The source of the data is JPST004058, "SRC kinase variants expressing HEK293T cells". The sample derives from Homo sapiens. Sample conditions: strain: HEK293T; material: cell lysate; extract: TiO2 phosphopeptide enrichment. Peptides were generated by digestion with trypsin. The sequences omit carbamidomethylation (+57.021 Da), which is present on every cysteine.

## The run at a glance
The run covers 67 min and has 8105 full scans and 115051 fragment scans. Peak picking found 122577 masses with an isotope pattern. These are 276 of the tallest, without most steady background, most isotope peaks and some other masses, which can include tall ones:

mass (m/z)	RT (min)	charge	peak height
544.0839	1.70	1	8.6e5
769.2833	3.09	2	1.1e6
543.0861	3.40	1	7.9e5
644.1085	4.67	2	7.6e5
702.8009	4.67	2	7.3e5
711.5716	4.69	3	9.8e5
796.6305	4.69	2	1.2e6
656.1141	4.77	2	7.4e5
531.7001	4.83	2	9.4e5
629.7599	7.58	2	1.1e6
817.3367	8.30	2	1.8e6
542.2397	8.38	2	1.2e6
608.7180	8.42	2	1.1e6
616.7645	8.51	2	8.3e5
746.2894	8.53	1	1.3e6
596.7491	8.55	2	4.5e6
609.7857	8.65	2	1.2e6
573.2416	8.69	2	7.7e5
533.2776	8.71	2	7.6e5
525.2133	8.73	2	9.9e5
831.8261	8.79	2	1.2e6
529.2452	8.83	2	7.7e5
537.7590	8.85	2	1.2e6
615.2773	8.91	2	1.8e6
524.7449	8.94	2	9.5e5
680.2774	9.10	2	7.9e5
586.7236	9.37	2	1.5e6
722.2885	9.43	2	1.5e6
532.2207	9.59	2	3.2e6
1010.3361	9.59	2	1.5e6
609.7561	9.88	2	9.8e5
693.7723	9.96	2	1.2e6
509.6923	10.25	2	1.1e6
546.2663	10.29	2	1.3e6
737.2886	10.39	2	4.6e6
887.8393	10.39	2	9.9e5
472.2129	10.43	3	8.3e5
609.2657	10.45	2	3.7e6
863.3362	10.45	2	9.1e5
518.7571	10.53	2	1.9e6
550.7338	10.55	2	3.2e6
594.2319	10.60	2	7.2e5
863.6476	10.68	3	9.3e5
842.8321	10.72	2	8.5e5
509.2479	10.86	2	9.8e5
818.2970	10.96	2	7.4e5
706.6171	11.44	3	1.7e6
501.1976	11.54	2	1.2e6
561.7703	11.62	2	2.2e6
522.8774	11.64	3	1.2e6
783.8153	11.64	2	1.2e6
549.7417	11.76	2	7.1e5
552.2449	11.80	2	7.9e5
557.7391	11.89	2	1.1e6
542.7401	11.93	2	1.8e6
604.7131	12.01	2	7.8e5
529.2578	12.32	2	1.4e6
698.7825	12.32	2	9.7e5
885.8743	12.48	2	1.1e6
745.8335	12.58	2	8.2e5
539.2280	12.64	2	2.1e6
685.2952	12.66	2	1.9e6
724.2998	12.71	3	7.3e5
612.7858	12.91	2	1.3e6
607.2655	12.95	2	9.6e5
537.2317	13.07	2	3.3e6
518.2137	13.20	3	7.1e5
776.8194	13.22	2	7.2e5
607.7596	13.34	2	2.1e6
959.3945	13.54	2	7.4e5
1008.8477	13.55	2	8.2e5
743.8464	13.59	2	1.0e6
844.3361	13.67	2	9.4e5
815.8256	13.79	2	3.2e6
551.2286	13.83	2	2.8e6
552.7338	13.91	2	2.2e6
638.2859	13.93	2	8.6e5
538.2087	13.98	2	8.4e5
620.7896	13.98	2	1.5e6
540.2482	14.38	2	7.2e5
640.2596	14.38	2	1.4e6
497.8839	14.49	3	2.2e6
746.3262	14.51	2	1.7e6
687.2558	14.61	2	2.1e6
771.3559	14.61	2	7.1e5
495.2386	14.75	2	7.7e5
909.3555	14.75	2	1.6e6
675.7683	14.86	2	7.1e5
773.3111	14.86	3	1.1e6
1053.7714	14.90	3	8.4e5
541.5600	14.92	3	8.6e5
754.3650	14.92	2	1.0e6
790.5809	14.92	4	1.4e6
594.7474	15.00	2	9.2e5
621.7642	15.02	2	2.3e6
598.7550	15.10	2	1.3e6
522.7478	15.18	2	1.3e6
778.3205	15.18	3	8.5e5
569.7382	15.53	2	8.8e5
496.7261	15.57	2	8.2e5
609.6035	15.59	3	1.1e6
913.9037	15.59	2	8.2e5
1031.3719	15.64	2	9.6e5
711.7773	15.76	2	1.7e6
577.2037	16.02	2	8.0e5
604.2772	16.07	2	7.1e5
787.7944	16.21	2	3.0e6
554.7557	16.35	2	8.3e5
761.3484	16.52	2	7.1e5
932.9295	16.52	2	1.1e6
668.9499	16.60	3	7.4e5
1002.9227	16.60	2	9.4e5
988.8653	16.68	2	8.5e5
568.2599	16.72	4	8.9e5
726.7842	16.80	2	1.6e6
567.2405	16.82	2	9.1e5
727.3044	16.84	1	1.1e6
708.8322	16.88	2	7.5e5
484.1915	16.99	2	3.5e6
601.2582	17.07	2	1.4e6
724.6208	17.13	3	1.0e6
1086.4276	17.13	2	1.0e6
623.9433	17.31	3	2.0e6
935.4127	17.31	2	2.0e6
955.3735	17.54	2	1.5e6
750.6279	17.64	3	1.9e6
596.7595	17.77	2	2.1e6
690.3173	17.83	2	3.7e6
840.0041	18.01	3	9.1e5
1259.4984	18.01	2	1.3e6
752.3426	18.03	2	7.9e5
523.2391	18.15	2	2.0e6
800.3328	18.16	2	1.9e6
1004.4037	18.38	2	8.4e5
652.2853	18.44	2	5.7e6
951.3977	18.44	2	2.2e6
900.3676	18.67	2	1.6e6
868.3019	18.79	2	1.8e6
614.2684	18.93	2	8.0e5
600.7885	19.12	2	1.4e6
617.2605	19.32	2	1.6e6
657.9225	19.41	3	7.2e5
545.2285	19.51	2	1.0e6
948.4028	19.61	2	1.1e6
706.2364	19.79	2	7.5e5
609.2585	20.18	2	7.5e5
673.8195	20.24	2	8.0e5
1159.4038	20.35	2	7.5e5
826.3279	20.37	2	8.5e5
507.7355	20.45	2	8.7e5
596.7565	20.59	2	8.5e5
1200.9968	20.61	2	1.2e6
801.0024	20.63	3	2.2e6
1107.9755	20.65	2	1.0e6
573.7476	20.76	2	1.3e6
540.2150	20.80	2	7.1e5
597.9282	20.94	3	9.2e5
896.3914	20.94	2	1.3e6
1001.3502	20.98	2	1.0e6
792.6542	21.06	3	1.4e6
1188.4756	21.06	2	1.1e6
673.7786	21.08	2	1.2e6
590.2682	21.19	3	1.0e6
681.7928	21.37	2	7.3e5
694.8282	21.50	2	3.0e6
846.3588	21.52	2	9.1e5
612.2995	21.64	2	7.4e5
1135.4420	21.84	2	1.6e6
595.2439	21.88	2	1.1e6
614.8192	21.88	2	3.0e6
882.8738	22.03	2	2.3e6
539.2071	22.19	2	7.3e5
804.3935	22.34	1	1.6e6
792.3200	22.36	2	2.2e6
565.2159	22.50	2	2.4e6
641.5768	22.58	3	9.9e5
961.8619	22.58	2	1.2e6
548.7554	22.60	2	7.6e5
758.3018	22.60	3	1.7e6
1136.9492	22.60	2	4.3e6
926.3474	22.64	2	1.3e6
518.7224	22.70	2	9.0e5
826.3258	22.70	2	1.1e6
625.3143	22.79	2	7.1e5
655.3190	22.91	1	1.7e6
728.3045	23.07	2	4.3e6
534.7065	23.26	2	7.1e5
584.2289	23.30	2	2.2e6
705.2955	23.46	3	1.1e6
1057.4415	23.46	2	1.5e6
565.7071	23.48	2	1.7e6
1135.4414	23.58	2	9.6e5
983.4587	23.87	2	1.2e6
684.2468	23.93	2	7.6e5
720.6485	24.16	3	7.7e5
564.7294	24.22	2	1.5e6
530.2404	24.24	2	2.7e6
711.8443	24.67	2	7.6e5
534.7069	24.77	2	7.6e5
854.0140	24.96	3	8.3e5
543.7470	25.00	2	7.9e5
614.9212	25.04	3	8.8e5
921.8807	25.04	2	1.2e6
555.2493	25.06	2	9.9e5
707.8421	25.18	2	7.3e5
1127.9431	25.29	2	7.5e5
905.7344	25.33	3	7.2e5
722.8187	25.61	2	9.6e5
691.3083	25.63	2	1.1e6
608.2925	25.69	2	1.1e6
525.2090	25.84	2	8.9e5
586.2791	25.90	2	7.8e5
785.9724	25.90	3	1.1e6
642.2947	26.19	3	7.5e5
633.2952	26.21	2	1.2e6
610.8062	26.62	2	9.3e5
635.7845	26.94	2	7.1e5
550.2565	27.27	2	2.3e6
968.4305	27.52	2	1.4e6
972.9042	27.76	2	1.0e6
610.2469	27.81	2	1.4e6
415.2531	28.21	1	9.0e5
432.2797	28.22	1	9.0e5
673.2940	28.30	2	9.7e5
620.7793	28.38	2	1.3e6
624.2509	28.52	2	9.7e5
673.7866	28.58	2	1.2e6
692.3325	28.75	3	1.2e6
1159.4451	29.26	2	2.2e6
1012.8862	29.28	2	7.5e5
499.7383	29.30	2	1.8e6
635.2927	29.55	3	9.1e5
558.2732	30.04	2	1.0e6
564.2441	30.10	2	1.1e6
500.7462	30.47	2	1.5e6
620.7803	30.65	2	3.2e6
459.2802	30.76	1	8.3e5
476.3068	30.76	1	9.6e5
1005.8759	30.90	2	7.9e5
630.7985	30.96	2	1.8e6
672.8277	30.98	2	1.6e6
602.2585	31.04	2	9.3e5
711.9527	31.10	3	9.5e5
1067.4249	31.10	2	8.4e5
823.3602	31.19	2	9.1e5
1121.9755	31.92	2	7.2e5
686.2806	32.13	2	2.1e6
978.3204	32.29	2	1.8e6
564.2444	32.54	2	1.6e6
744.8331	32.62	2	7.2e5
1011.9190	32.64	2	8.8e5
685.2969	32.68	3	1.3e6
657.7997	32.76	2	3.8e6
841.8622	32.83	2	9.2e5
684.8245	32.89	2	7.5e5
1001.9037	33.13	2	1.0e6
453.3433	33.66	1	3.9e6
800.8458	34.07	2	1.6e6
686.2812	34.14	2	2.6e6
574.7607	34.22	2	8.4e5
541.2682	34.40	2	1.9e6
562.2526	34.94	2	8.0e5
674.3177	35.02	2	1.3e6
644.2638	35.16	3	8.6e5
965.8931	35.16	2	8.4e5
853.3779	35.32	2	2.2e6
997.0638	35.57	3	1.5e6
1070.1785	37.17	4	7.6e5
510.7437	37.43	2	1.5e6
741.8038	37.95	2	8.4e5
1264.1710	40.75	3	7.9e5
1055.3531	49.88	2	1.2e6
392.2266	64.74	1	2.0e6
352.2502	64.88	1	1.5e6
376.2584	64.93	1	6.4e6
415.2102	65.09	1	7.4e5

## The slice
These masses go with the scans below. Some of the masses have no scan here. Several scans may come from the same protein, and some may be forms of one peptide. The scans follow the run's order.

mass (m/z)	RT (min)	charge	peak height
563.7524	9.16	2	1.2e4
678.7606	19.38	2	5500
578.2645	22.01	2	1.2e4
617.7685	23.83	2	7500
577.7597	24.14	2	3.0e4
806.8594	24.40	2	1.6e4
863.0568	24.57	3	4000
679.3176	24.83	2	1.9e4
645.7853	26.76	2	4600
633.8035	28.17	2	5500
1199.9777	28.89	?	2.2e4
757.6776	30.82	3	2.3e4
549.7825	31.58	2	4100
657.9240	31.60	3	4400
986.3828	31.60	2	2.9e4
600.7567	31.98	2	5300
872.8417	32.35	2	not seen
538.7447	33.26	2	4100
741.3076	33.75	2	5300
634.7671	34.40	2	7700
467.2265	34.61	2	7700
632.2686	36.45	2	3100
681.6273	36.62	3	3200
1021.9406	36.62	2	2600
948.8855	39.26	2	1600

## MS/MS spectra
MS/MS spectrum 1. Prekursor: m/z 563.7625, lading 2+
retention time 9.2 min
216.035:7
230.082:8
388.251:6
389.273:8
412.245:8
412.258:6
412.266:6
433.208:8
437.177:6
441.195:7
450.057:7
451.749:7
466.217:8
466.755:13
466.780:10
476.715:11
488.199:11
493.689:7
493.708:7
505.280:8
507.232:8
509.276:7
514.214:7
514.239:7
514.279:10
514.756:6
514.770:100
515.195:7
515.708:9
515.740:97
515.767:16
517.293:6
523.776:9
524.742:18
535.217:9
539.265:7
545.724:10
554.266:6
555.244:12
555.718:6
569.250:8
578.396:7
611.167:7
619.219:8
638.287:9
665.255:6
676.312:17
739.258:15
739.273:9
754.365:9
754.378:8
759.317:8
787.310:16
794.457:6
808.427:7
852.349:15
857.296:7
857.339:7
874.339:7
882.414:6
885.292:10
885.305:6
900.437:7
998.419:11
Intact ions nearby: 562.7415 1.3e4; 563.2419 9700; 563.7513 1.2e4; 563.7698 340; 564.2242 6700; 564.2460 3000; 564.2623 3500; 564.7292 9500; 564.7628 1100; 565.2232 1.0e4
Assigned peaks: 388.25 y3 +IQK, 517.29 y4 +E, 998.42 y8, 739.27 b6, 852.35 b7 +I, 900.44 y8-H3PO4, 754.38 b7-H3PO4, 882.41 b8-H3PO4, 514.77 precursor-H3PO4 2+, 555.24 precursor-NH3 2+
Peptide matches:
1. KGQS(ph)EEIQK (confidence 0.99)
Protein: Large ribosomal subunit protein eL24 (RPL24, P83731)

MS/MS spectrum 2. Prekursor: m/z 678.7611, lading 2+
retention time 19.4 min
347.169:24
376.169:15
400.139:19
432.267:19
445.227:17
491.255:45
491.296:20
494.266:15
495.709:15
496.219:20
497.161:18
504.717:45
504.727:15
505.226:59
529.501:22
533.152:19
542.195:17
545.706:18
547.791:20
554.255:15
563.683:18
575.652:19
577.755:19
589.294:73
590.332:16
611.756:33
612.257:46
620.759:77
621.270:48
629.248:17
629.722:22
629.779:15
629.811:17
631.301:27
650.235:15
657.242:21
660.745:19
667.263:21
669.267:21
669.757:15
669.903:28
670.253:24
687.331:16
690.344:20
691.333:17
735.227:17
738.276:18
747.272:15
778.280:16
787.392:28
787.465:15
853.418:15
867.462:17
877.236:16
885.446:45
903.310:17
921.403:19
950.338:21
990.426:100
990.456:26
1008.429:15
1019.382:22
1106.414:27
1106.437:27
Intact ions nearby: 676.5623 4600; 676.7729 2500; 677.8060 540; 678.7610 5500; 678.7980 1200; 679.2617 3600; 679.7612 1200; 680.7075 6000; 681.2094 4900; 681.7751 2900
Assigned peaks: 494.27 y4, 1019.38 y9, 1106.41 y10 +S, 921.40 y9-H3PO4, 1008.43 y10-H3PO4, 504.73 y10-H3PO4 2+, 650.24 b7-H3PO4, 629.78 precursor-H3PO4 2+, 669.76 precursor-H2O 2+, 670.25 precursor-NH3 2+
Peptide matches:
1. SYSS(ph)GGEDGYVR (confidence 0.90)
Protein: Eukaryotic translation initiation factor 3 subunit I (EIF3I, Q13347)

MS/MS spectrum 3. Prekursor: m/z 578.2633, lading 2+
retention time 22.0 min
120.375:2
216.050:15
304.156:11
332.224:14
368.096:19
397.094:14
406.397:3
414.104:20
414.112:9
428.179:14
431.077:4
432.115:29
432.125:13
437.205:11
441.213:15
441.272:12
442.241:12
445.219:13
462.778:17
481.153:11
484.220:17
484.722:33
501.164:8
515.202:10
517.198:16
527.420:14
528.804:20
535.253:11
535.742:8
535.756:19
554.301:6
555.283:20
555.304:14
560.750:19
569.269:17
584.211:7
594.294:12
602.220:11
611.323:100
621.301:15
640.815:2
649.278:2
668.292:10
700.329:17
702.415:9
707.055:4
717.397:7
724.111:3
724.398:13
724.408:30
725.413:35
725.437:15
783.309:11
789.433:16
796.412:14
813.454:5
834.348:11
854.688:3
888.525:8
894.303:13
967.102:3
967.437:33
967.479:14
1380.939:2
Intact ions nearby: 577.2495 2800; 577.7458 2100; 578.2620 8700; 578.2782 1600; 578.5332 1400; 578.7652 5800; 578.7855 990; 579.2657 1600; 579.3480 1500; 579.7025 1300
Assigned peaks: 554.30 y4, 611.32 y5 +G, 724.41 y6 +L, 967.44 y7 +Y(ph), 484.22 y7 2+, 432.12 b3 +STY(ph), 602.22 b5 +LG, 594.29 y5-NH3, 414.10 b3-H2O, 584.21 b5-H2O, 834.35 b7-H2O
Peptide matches:
1. STY(ph)LGIHER (confidence 0.99)
Protein: Zinc finger protein 670 (ZNF670, Q9BS34)

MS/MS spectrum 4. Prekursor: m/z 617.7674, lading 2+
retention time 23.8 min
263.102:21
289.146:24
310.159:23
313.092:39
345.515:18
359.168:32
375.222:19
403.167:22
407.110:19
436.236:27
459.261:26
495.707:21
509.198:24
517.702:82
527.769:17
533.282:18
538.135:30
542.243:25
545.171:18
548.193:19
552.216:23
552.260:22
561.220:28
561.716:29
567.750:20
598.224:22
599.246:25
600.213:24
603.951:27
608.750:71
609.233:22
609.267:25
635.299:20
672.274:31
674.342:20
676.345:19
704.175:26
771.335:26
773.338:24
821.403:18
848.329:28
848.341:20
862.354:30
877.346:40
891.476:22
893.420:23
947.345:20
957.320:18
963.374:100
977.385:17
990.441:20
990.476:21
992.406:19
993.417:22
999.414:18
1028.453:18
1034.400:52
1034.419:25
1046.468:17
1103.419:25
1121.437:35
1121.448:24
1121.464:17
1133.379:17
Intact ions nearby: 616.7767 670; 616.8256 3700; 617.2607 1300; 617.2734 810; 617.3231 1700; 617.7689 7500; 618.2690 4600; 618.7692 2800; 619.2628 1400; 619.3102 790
Assigned peaks: 375.22 y3 +DLK, 848.34 y6 +TY(ph)E, 963.37 y7 +D, 1034.40 y8 +A, 517.70 y8 2+, 1121.44 y9 +S, 561.22 y9 2+, 509.20 y8-NH3 2+, 1103.42 y9-H2O, 552.22 y9-H2O 2+, 957.32 b8-H2O, 608.75 precursor-H2O 2+
Peptide matches:
1. LSADTY(ph)EDLK (confidence 0.98)
Protein: C-Maf-inducing protein (CMIP, Q8IY22)

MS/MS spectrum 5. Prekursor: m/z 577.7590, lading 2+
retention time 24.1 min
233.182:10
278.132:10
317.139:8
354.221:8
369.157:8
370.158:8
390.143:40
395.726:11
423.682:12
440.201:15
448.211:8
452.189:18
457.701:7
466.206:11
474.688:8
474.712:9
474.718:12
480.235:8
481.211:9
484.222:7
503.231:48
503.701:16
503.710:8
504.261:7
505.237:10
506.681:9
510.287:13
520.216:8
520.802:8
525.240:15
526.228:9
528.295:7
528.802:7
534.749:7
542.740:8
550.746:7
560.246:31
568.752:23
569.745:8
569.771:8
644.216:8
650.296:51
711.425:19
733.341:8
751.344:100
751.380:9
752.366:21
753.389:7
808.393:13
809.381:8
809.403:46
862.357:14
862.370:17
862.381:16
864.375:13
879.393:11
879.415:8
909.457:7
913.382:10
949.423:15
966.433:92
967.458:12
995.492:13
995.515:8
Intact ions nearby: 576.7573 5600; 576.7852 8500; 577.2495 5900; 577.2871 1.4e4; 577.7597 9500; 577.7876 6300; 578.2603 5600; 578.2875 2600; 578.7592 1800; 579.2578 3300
Assigned peaks: 390.14 y2 +Y(ph)K, 503.23 y3 +I, 650.30 y4 +F, 751.34 y5 +T, 879.39 y6 +Q, 440.20 y6 2+, 966.43 y7 +S, 317.14 y4-NH3 2+, 862.37 y6-NH3, 474.71 y7-H2O 2+, 525.24 y8-H2O 2+, 568.75 precursor-H2O 2+
Peptide matches:
1. STSQTFIY(ph)K (confidence 0.99)
Protein: Lysine-specific histone demethylase 1A (KDM1A, O60341)

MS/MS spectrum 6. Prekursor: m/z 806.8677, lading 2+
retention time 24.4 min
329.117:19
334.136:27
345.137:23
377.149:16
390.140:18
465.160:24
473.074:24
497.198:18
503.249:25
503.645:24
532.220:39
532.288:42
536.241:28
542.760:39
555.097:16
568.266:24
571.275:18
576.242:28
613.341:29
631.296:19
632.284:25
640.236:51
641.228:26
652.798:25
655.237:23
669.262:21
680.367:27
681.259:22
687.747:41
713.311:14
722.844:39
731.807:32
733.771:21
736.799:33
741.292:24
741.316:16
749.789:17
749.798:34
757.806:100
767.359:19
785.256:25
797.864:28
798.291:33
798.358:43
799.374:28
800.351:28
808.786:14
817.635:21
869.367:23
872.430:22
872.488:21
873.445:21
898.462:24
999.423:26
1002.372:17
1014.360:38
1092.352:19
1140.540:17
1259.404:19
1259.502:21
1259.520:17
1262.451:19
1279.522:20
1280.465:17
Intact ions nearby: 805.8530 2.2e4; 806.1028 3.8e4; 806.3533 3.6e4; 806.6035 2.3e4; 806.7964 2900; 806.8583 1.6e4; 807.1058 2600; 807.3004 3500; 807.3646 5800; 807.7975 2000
Assigned peaks: 390.14 y2 +Y(ph)K, 532.22 y4 +AA, 631.30 y5 +V, 872.43 y7 +QL, 1140.54 y9 +MH, 345.14 b3 +TNE, 741.29 b6 +QMH, 869.37 b7 +Q, 568.27 b10-NH3 2+, 713.31 a6, 797.86 precursor-H2O 2+, 798.36 precursor-NH3 2+
Peptide matches:
1. TNEQMHQLVAAY(ph)K (confidence 0.99)
Protein: Annexin A6 (ANXA6, P08133)

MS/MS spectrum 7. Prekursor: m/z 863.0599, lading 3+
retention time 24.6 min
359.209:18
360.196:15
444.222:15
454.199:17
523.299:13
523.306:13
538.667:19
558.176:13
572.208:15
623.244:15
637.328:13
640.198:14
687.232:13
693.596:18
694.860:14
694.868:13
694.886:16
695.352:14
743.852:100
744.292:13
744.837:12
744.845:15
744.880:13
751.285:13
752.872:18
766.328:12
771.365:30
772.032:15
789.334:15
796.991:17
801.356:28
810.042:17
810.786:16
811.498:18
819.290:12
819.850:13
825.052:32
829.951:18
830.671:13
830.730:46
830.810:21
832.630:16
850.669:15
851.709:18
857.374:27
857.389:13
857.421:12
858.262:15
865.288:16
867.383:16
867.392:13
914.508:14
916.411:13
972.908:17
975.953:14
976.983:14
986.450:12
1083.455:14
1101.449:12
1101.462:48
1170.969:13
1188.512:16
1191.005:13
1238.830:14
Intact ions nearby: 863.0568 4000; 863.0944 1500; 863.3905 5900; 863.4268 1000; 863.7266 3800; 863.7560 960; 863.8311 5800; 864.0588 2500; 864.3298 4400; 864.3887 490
Assigned peaks: 743.85 y13 2+, 801.36 y14 2+ +D, 916.41 y16 2+ +VM, 1188.51 y21 2+, 454.20 b4, 986.45 b9, 1101.46 b10 +D, 975.95 b18 2+, 694.86 y13-H3PO4 2+, 1083.46 b10-H2O, 857.37 precursor-NH3 3+, 523.30 internal PPTAR
Peptide matches:
1. NPNQSSQVMDPPTARPTEPES(ph)PK (confidence 0.75)
2. NPNQSSQVMDPPTARPT(ph)EPESPK (confidence 0.10)
Protein: TNFAIP3-interacting protein 1 (TNIP1, Q15025)

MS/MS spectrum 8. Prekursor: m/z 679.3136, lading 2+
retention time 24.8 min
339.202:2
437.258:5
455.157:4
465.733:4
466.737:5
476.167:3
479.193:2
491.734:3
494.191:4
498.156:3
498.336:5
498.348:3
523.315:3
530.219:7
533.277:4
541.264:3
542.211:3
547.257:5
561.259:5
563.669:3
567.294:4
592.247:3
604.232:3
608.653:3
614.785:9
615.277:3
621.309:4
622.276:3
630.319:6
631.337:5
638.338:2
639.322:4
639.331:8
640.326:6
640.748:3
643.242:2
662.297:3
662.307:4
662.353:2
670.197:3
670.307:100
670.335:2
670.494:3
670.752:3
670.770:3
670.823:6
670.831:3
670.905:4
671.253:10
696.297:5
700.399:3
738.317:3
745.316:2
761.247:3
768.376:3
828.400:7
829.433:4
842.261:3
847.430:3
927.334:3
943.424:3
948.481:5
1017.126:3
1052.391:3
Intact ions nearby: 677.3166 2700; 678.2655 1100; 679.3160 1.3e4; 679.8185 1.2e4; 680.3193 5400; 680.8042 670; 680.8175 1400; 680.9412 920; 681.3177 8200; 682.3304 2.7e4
Assigned peaks: 498.34 y4, 828.40 y6 +Y(ph)S, 943.42 y7 +D, 614.79 y9 2+ +RE, 530.22 b4, 592.25 b9 2+, 842.26 b6-H2O, 1052.39 b8-H2O, 630.32 precursor-H3PO4 2+, 670.31 precursor-H2O 2+
Peptide matches:
1. EREDY(ph)SPLIR (confidence 0.90)
2. EREDYS(ph)PLIR (confidence 0.05)
Protein: Ubiquitin-protein ligase E3A (UBE3A, Q05086)

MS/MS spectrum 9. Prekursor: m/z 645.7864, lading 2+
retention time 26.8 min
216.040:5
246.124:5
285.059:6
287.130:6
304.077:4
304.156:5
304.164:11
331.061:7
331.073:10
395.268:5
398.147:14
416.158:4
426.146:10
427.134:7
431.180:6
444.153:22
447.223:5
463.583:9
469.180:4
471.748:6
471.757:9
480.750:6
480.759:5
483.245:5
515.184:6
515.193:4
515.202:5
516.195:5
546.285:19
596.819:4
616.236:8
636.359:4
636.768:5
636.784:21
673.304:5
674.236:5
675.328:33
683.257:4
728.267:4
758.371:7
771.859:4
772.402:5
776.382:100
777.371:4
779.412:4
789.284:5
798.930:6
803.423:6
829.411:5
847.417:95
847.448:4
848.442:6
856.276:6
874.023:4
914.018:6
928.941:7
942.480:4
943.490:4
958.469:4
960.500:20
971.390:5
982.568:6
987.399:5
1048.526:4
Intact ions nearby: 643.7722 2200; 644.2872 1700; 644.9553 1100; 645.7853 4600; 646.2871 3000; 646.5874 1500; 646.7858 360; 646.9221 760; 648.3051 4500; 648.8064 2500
Assigned peaks: 304.16 y2 +ER, 546.29 y4 +EI, 675.33 y5 +E, 776.38 y6 +T, 847.42 y7 +A, 960.50 y8 +L, 480.75 y8 2+, 331.07 b2 +Y(ph)S, 444.15 b3 +L, 515.19 b4 +A, 616.24 b5 +T, 987.40 b8 +EEI, 287.13 y2-NH3, 758.37 y6-H2O, 829.41 y7-H2O, 942.48 y8-H2O, 943.49 y8-NH3, 471.75 y8-H2O 2+, 426.15 b3-H2O, 216.04 a1, 416.16 a3, 636.78 precursor-H2O 2+, 431.18 internal ATEE
Peptide matches:
1. Y(ph)SLATEEIER (confidence 0.99)
Protein: TBC1 domain family member 9B (TBC1D9B, Q66K14)

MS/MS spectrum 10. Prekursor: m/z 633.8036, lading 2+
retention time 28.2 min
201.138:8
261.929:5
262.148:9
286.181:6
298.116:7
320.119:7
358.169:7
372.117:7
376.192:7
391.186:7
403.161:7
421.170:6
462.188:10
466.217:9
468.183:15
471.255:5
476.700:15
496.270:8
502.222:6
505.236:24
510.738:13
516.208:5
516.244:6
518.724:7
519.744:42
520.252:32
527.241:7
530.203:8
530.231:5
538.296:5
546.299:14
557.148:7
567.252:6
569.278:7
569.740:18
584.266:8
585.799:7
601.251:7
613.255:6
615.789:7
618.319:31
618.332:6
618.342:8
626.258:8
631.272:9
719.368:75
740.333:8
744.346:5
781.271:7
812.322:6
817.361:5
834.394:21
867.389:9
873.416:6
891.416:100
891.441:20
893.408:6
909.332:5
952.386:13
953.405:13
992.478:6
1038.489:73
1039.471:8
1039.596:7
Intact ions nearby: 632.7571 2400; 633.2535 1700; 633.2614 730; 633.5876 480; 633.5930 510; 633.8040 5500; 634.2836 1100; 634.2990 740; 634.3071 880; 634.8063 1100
Assigned peaks: 262.15 y2 +SR, 505.24 y4 +NE, 618.32 y5 +L, 719.37 y6 +T, 834.39 y7 +D, 891.42 y8 +G, 1038.49 y9 +F, 519.74 y9 2+, 569.28 y10 2+ +V, 376.19 b3 +EVF, 817.36 y7-NH3, 873.42 y8-H2O, 510.74 y9-H2O 2+, 358.17 b3-H2O, 530.23 b5-H2O, 631.27 b6-H2O, 744.35 b7-H2O, 421.17 internal FGDT
Peptide matches:
1. EVFGDTLNESR (confidence 0.99)
Protein: BTB/POZ domain-containing protein KCTD12 (KCTD12, Q96CX2) (or a close relative)

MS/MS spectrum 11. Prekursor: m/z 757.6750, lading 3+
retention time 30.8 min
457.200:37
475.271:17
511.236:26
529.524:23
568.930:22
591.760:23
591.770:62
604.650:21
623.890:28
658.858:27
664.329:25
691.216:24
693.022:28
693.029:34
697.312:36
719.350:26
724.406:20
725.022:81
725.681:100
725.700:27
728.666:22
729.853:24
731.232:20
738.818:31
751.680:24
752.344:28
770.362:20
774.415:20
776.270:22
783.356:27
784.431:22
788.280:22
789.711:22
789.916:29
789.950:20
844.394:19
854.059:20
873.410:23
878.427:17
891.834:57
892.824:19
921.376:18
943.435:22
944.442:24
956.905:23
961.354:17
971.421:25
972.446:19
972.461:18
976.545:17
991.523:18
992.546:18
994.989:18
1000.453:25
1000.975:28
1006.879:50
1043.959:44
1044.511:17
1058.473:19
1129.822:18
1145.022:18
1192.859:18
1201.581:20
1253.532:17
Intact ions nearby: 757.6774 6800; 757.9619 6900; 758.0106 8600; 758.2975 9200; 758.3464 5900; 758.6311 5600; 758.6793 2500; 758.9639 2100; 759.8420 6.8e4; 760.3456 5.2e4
Assigned peaks: 475.27 y4, 591.77 y10 2+, 738.82 y12 2+ +LT(ph), 943.44 y17 2+, 1000.45 y19 2+ +GG, 1043.96 y20 2+ +S, 728.67 y21 3+ +P, 457.20 b6, 994.99 y20-H3PO4 2+, 991.52 b12-H3PO4, 725.02 precursor-H3PO4 3+, 751.68 precursor-H2O 3+
Peptide matches:
1. SPSGGAAGPLLT(ph)PSQS(ph)LDGSRR (confidence 0.40)
2. SPSGGAAGPLLT(ph)PS(ph)QSLDGSRR (confidence 0.30)
3. SPSGGAAGPLLT(ph)PSQSLDGS(ph)RR (confidence 0.15)
Protein: BTB/POZ domain-containing protein KCTD12 (KCTD12, Q96CX2)

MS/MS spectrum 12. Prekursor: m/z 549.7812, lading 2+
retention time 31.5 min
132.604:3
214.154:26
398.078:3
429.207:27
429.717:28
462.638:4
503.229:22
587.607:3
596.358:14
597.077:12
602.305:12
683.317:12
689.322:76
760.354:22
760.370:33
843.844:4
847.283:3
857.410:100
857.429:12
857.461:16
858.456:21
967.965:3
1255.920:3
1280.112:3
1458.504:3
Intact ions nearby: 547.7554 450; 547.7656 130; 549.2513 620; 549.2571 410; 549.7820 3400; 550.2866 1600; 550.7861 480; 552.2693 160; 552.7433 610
Assigned peaks: 503.23 y3 +LY(ph)K, 602.31 y4 +V, 689.32 y5 +S, 760.37 y6 +A, 857.41 y7 +P, 429.21 y7 2+, 214.15 a2
Peptide matches:
1. QIPASVLY(ph)K (confidence 0.99)
Protein: tRNA (guanine(37)-N(1))-methyltransferase (TRMT5, Q32P41)

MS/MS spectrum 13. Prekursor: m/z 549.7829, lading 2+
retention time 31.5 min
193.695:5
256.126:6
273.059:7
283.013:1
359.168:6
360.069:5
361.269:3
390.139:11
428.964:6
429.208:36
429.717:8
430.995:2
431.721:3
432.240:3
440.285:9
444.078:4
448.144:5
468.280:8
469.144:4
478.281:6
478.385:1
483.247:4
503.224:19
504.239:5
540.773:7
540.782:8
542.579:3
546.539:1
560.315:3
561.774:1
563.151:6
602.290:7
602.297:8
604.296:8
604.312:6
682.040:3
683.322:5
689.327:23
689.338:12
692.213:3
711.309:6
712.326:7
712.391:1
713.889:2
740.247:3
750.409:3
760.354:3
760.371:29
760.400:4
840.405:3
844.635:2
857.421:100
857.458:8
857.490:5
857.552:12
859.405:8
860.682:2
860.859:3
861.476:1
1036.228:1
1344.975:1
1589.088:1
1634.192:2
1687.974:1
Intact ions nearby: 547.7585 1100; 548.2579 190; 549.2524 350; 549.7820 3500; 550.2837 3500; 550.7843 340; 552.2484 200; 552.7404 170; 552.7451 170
The same precursor as scan 12 and at about the same time. The peaks in common include that scan's y3, y4, y5, y6, y7 and y7 2+.
Assigned peaks: 390.14 y2 +Y(ph)K, 503.22 y3 +L, 602.30 y4 +V, 689.33 y5 +S, 760.37 y6 +A, 857.42 y7 +P, 429.21 y7 2+, 840.41 y7-NH3, 540.78 precursor-H2O 2+, 468.28 internal PASVL, 711.31 internal PASVLY(ph)
Peptide matches:
1. QIPASVLY(ph)K (confidence 0.99)
Protein: tRNA (guanine(37)-N(1))-methyltransferase (TRMT5, Q32P41)

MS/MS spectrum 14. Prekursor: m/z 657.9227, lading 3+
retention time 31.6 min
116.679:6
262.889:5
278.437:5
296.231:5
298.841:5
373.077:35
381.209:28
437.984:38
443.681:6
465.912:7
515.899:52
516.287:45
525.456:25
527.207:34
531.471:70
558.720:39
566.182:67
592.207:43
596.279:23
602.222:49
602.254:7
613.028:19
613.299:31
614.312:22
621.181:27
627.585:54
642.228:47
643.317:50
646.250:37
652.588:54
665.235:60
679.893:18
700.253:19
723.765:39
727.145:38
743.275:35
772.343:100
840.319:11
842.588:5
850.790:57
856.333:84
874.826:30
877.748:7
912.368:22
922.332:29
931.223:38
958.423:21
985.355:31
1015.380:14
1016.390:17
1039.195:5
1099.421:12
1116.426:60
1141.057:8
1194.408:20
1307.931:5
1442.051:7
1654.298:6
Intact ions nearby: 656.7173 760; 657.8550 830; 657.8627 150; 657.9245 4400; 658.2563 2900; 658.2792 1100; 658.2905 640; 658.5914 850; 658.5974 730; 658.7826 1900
Assigned peaks: 381.21 y3 +FSK, 643.32 y5 +FD, 772.34 y6 +E, 1015.38 y7 +Y(ph), 1116.43 y8 +T, 558.72 y8 2+, 613.30 b5, 856.33 b6 +Y(ph), 665.24 b9 2+ +TY(ph)E, 1099.42 y8-NH3, 596.28 b5-NH3, 592.21 b8-NH3 2+, 1016.39 y7 M+1
Peptide matches:
1. VRENNY(ph)TY(ph)EFDFSK (confidence 0.90)
Protein: tRNA (guanine(37)-N(1))-methyltransferase (TRMT5, Q32P41)

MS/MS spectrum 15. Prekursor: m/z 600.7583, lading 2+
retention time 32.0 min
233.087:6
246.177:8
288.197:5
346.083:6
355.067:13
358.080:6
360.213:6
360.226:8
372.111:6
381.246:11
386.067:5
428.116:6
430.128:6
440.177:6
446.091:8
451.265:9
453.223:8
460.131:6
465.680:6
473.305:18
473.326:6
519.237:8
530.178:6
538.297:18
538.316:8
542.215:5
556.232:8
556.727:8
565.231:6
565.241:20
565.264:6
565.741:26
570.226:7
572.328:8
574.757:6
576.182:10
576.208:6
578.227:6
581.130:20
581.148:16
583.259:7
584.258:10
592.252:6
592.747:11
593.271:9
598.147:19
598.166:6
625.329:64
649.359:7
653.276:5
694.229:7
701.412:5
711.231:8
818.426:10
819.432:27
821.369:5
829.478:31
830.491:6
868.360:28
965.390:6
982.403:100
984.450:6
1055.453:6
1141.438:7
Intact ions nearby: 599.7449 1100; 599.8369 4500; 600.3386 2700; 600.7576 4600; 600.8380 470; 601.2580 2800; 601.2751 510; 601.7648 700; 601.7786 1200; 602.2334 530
Assigned peaks: 451.27 y3 +YLR, 538.30 y4 +S, 625.33 y5 +S, 868.36 y6 +Y(ph), 982.40 y7 +N, 565.24 y8 2+ +F, 576.18 b4, 556.23 y8-H2O 2+, 556.73 y8-NH3 2+, 565.74 y8 2+ M+1
Peptide matches:
1. AFNY(ph)SSYLR (confidence 0.99)
Protein: Zinc finger protein 670 (ZNF670, Q9BS34)

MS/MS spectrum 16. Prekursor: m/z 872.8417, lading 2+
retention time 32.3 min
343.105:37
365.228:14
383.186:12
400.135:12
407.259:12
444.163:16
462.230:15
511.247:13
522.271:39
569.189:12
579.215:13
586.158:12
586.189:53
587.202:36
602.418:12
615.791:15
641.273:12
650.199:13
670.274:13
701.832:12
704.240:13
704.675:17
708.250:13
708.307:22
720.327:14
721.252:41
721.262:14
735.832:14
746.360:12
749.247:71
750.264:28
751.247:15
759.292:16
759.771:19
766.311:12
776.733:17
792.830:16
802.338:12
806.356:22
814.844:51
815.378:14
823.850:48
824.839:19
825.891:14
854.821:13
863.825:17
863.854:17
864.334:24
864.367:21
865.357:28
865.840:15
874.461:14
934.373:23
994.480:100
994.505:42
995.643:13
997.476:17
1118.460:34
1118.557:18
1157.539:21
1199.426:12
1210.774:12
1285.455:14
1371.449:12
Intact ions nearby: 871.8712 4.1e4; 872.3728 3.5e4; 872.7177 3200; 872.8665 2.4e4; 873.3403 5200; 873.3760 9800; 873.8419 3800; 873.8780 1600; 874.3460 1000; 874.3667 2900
Assigned peaks: 522.27 y4, 934.37 y8, 1118.46 y10 +PS, 1285.46 y11 +S(ph), 750.26 y13-H2O 2+, 823.85 precursor-H3PO4 2+, 863.83 precursor-H2O 2+, 864.33 precursor-NH3 2+
Peptide matches:
1. VQMTS(ph)PSSTGS(ph)PMFK (confidence 0.75)
2. VQMTS(ph)PSS(ph)TGSPMFK (confidence 0.05)
Protein: Nuclear pore complex protein Nup153 (NUP153, P49790), if the peptide is right

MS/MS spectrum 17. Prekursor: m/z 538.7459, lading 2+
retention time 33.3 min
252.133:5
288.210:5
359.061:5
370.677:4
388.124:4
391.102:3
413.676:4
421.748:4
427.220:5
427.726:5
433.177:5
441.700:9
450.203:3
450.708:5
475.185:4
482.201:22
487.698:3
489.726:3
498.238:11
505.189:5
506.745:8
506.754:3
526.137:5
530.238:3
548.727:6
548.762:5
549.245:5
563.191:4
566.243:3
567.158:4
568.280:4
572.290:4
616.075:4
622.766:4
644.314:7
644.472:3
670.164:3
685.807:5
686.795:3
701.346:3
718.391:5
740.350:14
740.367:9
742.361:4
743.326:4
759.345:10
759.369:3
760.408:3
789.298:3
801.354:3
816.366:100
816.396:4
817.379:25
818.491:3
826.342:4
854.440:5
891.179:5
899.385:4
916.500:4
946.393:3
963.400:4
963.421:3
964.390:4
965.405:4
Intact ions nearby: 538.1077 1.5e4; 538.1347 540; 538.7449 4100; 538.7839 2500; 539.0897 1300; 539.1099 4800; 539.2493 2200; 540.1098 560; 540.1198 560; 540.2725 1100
Assigned peaks: 644.31 y4, 759.35 y5 +D, 816.37 y6 +G, 963.40 y7 +M(ox), 482.20 y7 2+, 433.18 b4, 789.30 b6 +Y(ph)L, 450.20 y7-CH4SO 2+, 506.75 precursor-CH4SO 2+, 530.24 precursor-NH3 2+
Peptide matches:
1. LM(ox)GDY(ph)LLR (confidence 0.99)
Protein: Protein ZNRD2 (ZNRD2, O60232)

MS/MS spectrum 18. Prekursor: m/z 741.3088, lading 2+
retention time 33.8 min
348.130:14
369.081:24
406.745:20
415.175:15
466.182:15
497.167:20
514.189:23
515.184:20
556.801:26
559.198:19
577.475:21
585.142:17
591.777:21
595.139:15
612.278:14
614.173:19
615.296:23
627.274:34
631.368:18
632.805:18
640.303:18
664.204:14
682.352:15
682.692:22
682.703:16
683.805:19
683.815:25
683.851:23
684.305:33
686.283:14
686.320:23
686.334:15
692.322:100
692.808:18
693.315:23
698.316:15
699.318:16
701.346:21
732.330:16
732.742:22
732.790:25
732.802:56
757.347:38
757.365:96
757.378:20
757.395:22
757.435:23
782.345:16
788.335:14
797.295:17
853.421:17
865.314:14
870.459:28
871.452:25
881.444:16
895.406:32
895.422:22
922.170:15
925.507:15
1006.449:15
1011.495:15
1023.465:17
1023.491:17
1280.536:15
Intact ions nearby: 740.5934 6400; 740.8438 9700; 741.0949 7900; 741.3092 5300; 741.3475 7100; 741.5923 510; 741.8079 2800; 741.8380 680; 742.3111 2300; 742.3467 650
Assigned peaks: 686.32 y5, 757.37 y6 +A, 1280.54 y10, 369.08 b3 +SNS(ph), 853.42 y7-NH3, 591.78 y10-H3PO4 2+, 514.19 b5-H3PO4, 595.14 b5-NH3, 627.27 b6-H3PO4, 698.32 b7-H3PO4, 865.31 b8-H2O, 692.32 precursor-H3PO4 2+, 732.79 precursor-NH3 2+
Peptide matches:
1. SNS(ph)ENIASNYFR (confidence 0.75)
2. S(ph)NSENIASNYFR (confidence 0.10)
Protein: Kinesin-like protein KIF17 (KIF17, Q9P2E2)

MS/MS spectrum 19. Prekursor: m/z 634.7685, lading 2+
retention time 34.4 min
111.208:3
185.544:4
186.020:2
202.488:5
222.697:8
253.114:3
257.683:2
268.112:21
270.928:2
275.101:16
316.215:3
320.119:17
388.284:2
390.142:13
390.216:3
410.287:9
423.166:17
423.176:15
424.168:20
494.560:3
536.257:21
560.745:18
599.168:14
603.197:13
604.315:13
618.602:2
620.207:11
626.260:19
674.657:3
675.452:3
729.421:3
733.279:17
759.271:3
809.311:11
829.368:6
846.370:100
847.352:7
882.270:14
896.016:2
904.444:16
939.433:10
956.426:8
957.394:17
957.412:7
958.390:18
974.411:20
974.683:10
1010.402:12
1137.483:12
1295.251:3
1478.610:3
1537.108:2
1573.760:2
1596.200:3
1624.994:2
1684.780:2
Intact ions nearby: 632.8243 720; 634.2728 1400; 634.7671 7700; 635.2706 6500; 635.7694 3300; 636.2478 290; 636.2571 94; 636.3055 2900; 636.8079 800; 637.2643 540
Assigned peaks: 390.14 y2 +Y(ph)K, 620.21 y4 +DD, 733.28 y5 +L, 846.37 y6 +L, 974.41 y7 +Q, 1137.48 y8 +Y, 423.17 b3 +MYQ, 536.26 b4 +L, 956.43 y7-H2O, 957.39 y7-NH3, 626.26 precursor-NH3 2+, 958.39 y7-NH3 M+1
Peptide matches:
1. MYQLLDDY(ph)K (confidence 0.99)
Protein: Spindlin-1 (SPIN1, Q9Y657) (or a close relative)

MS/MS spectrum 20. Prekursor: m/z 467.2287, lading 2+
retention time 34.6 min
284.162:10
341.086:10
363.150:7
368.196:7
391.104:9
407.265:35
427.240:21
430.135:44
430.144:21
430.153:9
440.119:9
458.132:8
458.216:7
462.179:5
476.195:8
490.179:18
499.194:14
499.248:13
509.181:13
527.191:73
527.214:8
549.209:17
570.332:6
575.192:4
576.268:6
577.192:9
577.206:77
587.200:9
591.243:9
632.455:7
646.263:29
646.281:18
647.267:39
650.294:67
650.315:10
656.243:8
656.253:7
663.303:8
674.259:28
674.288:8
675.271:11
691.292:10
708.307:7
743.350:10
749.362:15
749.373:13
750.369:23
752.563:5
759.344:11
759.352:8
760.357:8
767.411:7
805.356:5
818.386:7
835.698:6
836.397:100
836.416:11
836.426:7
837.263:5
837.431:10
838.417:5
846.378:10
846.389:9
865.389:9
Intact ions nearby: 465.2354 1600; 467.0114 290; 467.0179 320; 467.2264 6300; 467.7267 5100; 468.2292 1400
Assigned peaks: 407.27 y3 +FIK, 650.29 y4 +Y(ph), 749.36 y5 +V, 836.40 y6 +S, 284.16 b3 +PSV, 527.19 b4 +Y(ph), 674.26 b5 +F, 818.39 y6-H2O, 509.18 b4-H2O, 656.24 b5-H2O, 499.19 a4, 646.26 a5, 458.22 precursor-H2O 2+, 430.14 internal SVY(ph), 577.21 internal SVY(ph)F
Peptide matches:
1. PSVY(ph)FIK (confidence 0.99)
Protein: Spindlin-1 (SPIN1, Q9Y657) (or a close relative)

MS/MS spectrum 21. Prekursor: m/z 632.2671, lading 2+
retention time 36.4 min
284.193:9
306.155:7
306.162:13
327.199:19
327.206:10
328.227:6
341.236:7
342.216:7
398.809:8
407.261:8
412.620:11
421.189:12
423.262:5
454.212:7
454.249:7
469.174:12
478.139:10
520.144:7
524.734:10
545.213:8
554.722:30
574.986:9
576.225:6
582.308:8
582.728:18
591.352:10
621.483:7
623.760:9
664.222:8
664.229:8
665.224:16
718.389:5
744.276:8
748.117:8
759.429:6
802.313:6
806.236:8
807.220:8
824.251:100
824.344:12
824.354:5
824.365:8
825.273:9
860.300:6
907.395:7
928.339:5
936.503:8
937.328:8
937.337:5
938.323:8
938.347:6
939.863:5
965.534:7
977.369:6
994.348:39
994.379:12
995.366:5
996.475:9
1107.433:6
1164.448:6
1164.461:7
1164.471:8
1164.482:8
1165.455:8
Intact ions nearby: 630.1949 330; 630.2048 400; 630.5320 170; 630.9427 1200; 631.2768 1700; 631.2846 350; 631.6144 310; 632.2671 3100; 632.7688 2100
Assigned peaks: 306.16 y2 +MR, 421.19 y3 +D, 664.22 y4 +Y(ph), 824.25 y5 +C, 412.62 y5 2+, 937.33 y6 +I, 469.17 y6 2+, 994.35 y7 +G, 1107.43 y8 +L, 1164.46 y9 +G, 582.73 y9 2+, 327.20 b4, 806.24 y5-H2O, 807.22 y5-NH3, 545.21 y8-H2O 2+, 582.31 b6-H2O, 623.76 precursor-NH3 2+, 1165.46 y9 M+1
Peptide matches:
1. VGLGICY(ph)DMR (confidence 0.99)
Protein: Omega-amidase NIT2 (NIT2, Q9NQR4)

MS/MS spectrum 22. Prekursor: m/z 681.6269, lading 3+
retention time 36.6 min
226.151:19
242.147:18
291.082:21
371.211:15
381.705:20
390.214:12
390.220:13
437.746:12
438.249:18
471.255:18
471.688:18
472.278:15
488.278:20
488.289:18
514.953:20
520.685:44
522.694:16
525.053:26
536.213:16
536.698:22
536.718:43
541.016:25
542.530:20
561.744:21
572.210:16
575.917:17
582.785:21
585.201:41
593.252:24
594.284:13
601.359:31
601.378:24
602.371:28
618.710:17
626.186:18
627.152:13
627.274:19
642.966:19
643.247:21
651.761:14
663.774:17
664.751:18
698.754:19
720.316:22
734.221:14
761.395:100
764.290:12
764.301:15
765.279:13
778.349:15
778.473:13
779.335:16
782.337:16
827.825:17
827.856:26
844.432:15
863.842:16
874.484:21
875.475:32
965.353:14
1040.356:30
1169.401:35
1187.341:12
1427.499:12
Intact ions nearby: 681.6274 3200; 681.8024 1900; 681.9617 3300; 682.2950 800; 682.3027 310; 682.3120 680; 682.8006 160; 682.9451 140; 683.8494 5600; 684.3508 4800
Assigned peaks: 488.28 y4, 601.36 y5 +L, 761.40 y6 +C, 874.48 y7 +L, 437.75 y7 2+, 226.15 b2 +KP, 1040.36 b8, 520.69 b8 2+, 1169.40 b9 +E, 585.20 b9 2+, 827.83 b13 2+, 471.26 y4-NH3, 782.34 b7-H3PO4, 471.69 b8-H3PO4 2+, 536.21 b9-H3PO4 2+
Peptide matches:
1. KPEGS(ph)WDCELCLVQNK (confidence 0.99)
Protein: Nuclear pore complex protein Nup153 (NUP153, P49790)

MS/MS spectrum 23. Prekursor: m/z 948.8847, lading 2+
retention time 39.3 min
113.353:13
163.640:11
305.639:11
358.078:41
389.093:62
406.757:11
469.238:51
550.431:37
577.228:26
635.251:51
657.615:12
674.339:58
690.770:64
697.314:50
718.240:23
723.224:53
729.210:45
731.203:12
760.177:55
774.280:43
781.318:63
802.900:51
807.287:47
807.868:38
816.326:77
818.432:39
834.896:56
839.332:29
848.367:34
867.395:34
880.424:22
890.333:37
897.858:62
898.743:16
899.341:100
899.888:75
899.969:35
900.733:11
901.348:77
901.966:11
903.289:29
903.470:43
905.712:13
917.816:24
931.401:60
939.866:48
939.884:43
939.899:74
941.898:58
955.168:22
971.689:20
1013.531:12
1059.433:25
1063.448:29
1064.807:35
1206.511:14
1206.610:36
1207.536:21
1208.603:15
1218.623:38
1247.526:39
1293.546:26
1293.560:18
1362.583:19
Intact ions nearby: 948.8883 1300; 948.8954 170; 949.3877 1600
Assigned peaks: 816.33 y6, 1059.43 y8 +KD, 1206.51 y9 +F, 1293.55 y10 +S, 358.08 b3 +GY(ph)G, 690.77 b12 2+, 899.89 precursor-H3PO4 2+, 939.88 precursor-H2O 2+
Peptide matches:
1. GY(ph)GFVSFKDPSDY(ph)VR (confidence 0.90)
Protein: RNA-binding protein 42 (RBM42, Q9BTD8)

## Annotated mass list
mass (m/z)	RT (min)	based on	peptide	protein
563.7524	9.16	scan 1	KGQS(ph)EEIQK	RPL24
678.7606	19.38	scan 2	SYSS(ph)GGEDGYVR	EIF3I
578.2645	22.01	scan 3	STY(ph)LGIHER	ZNF670
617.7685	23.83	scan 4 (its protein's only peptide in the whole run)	LSADTY(ph)EDLK	CMIP (rests on one peptide)
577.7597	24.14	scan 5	STSQTFIY(ph)K	KDM1A
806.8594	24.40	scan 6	TNEQMHQLVAAY(ph)K	ANXA6
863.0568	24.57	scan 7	NPNQSSQVMDPPTARPTEPES(ph)PK (site uncertain)	TNIP1
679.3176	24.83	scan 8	EREDY(ph)SPLIR (site uncertain)	UBE3A
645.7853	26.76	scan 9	Y(ph)SLATEEIER	TBC1D9B
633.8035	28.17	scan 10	EVFGDTLNESR	KCTD12 (or a close relative)
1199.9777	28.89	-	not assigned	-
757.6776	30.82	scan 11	SPSGGAAGPLLT(ph)PSQS(ph)LDGSRR (site uncertain)	KCTD12
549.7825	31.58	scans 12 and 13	QIPASVLY(ph)K	TRMT5
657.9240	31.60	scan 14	VRENNY(ph)TY(ph)EFDFSK	TRMT5
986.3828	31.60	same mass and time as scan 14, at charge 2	VRENNY(ph)TY(ph)EFDFSK	TRMT5
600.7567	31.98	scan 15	AFNY(ph)SSYLR	ZNF670
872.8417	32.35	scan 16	VQMTS(ph)PSSTGS(ph)PMFK (uncertain)	NUP153, if the peptide is right
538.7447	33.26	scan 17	LM(ox)GDY(ph)LLR	ZNRD2
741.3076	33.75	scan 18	SNS(ph)ENIASNYFR (site uncertain)	KIF17
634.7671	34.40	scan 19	MYQLLDDY(ph)K	SPIN1 (or a close relative)
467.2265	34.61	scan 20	PSVY(ph)FIK	SPIN1 (or a close relative)
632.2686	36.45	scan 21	VGLGICY(ph)DMR	NIT2
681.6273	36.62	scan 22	KPEGS(ph)WDCELCLVQNK	NUP153
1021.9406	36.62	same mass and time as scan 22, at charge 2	KPEGS(ph)WDCELCLVQNK	NUP153
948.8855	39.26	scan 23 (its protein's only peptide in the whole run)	GY(ph)GFVSFKDPSDY(ph)VR	RBM42 (rests on one peptide)

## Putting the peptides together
- Scans 3 and 15: 2 peptides of Zinc finger protein 670 (ZNF670, Q9BS34). These scans cover residues 205-213 and 265-273 of its 389 residues.
- Scans 10 and 11: 2 peptides of BTB/POZ domain-containing protein KCTD12 (KCTD12, Q96CX2). These scans cover residues 185-206 and 247-257 of its 325 residues. 1 of the peptides could also come from a close relative.
- Scans 12, 13 and 14: 2 peptides of tRNA (guanine(37)-N(1))-methyltransferase (TRMT5, Q32P41). These scans cover residues 265-278 and 467-475 of its 509 residues.
- Scans 19 and 20: 2 peptides of Spindlin-1 (SPIN1, Q9Y657). These scans cover residues 178-186 and 240-246 of its 262 residues. Each could also come from a close relative.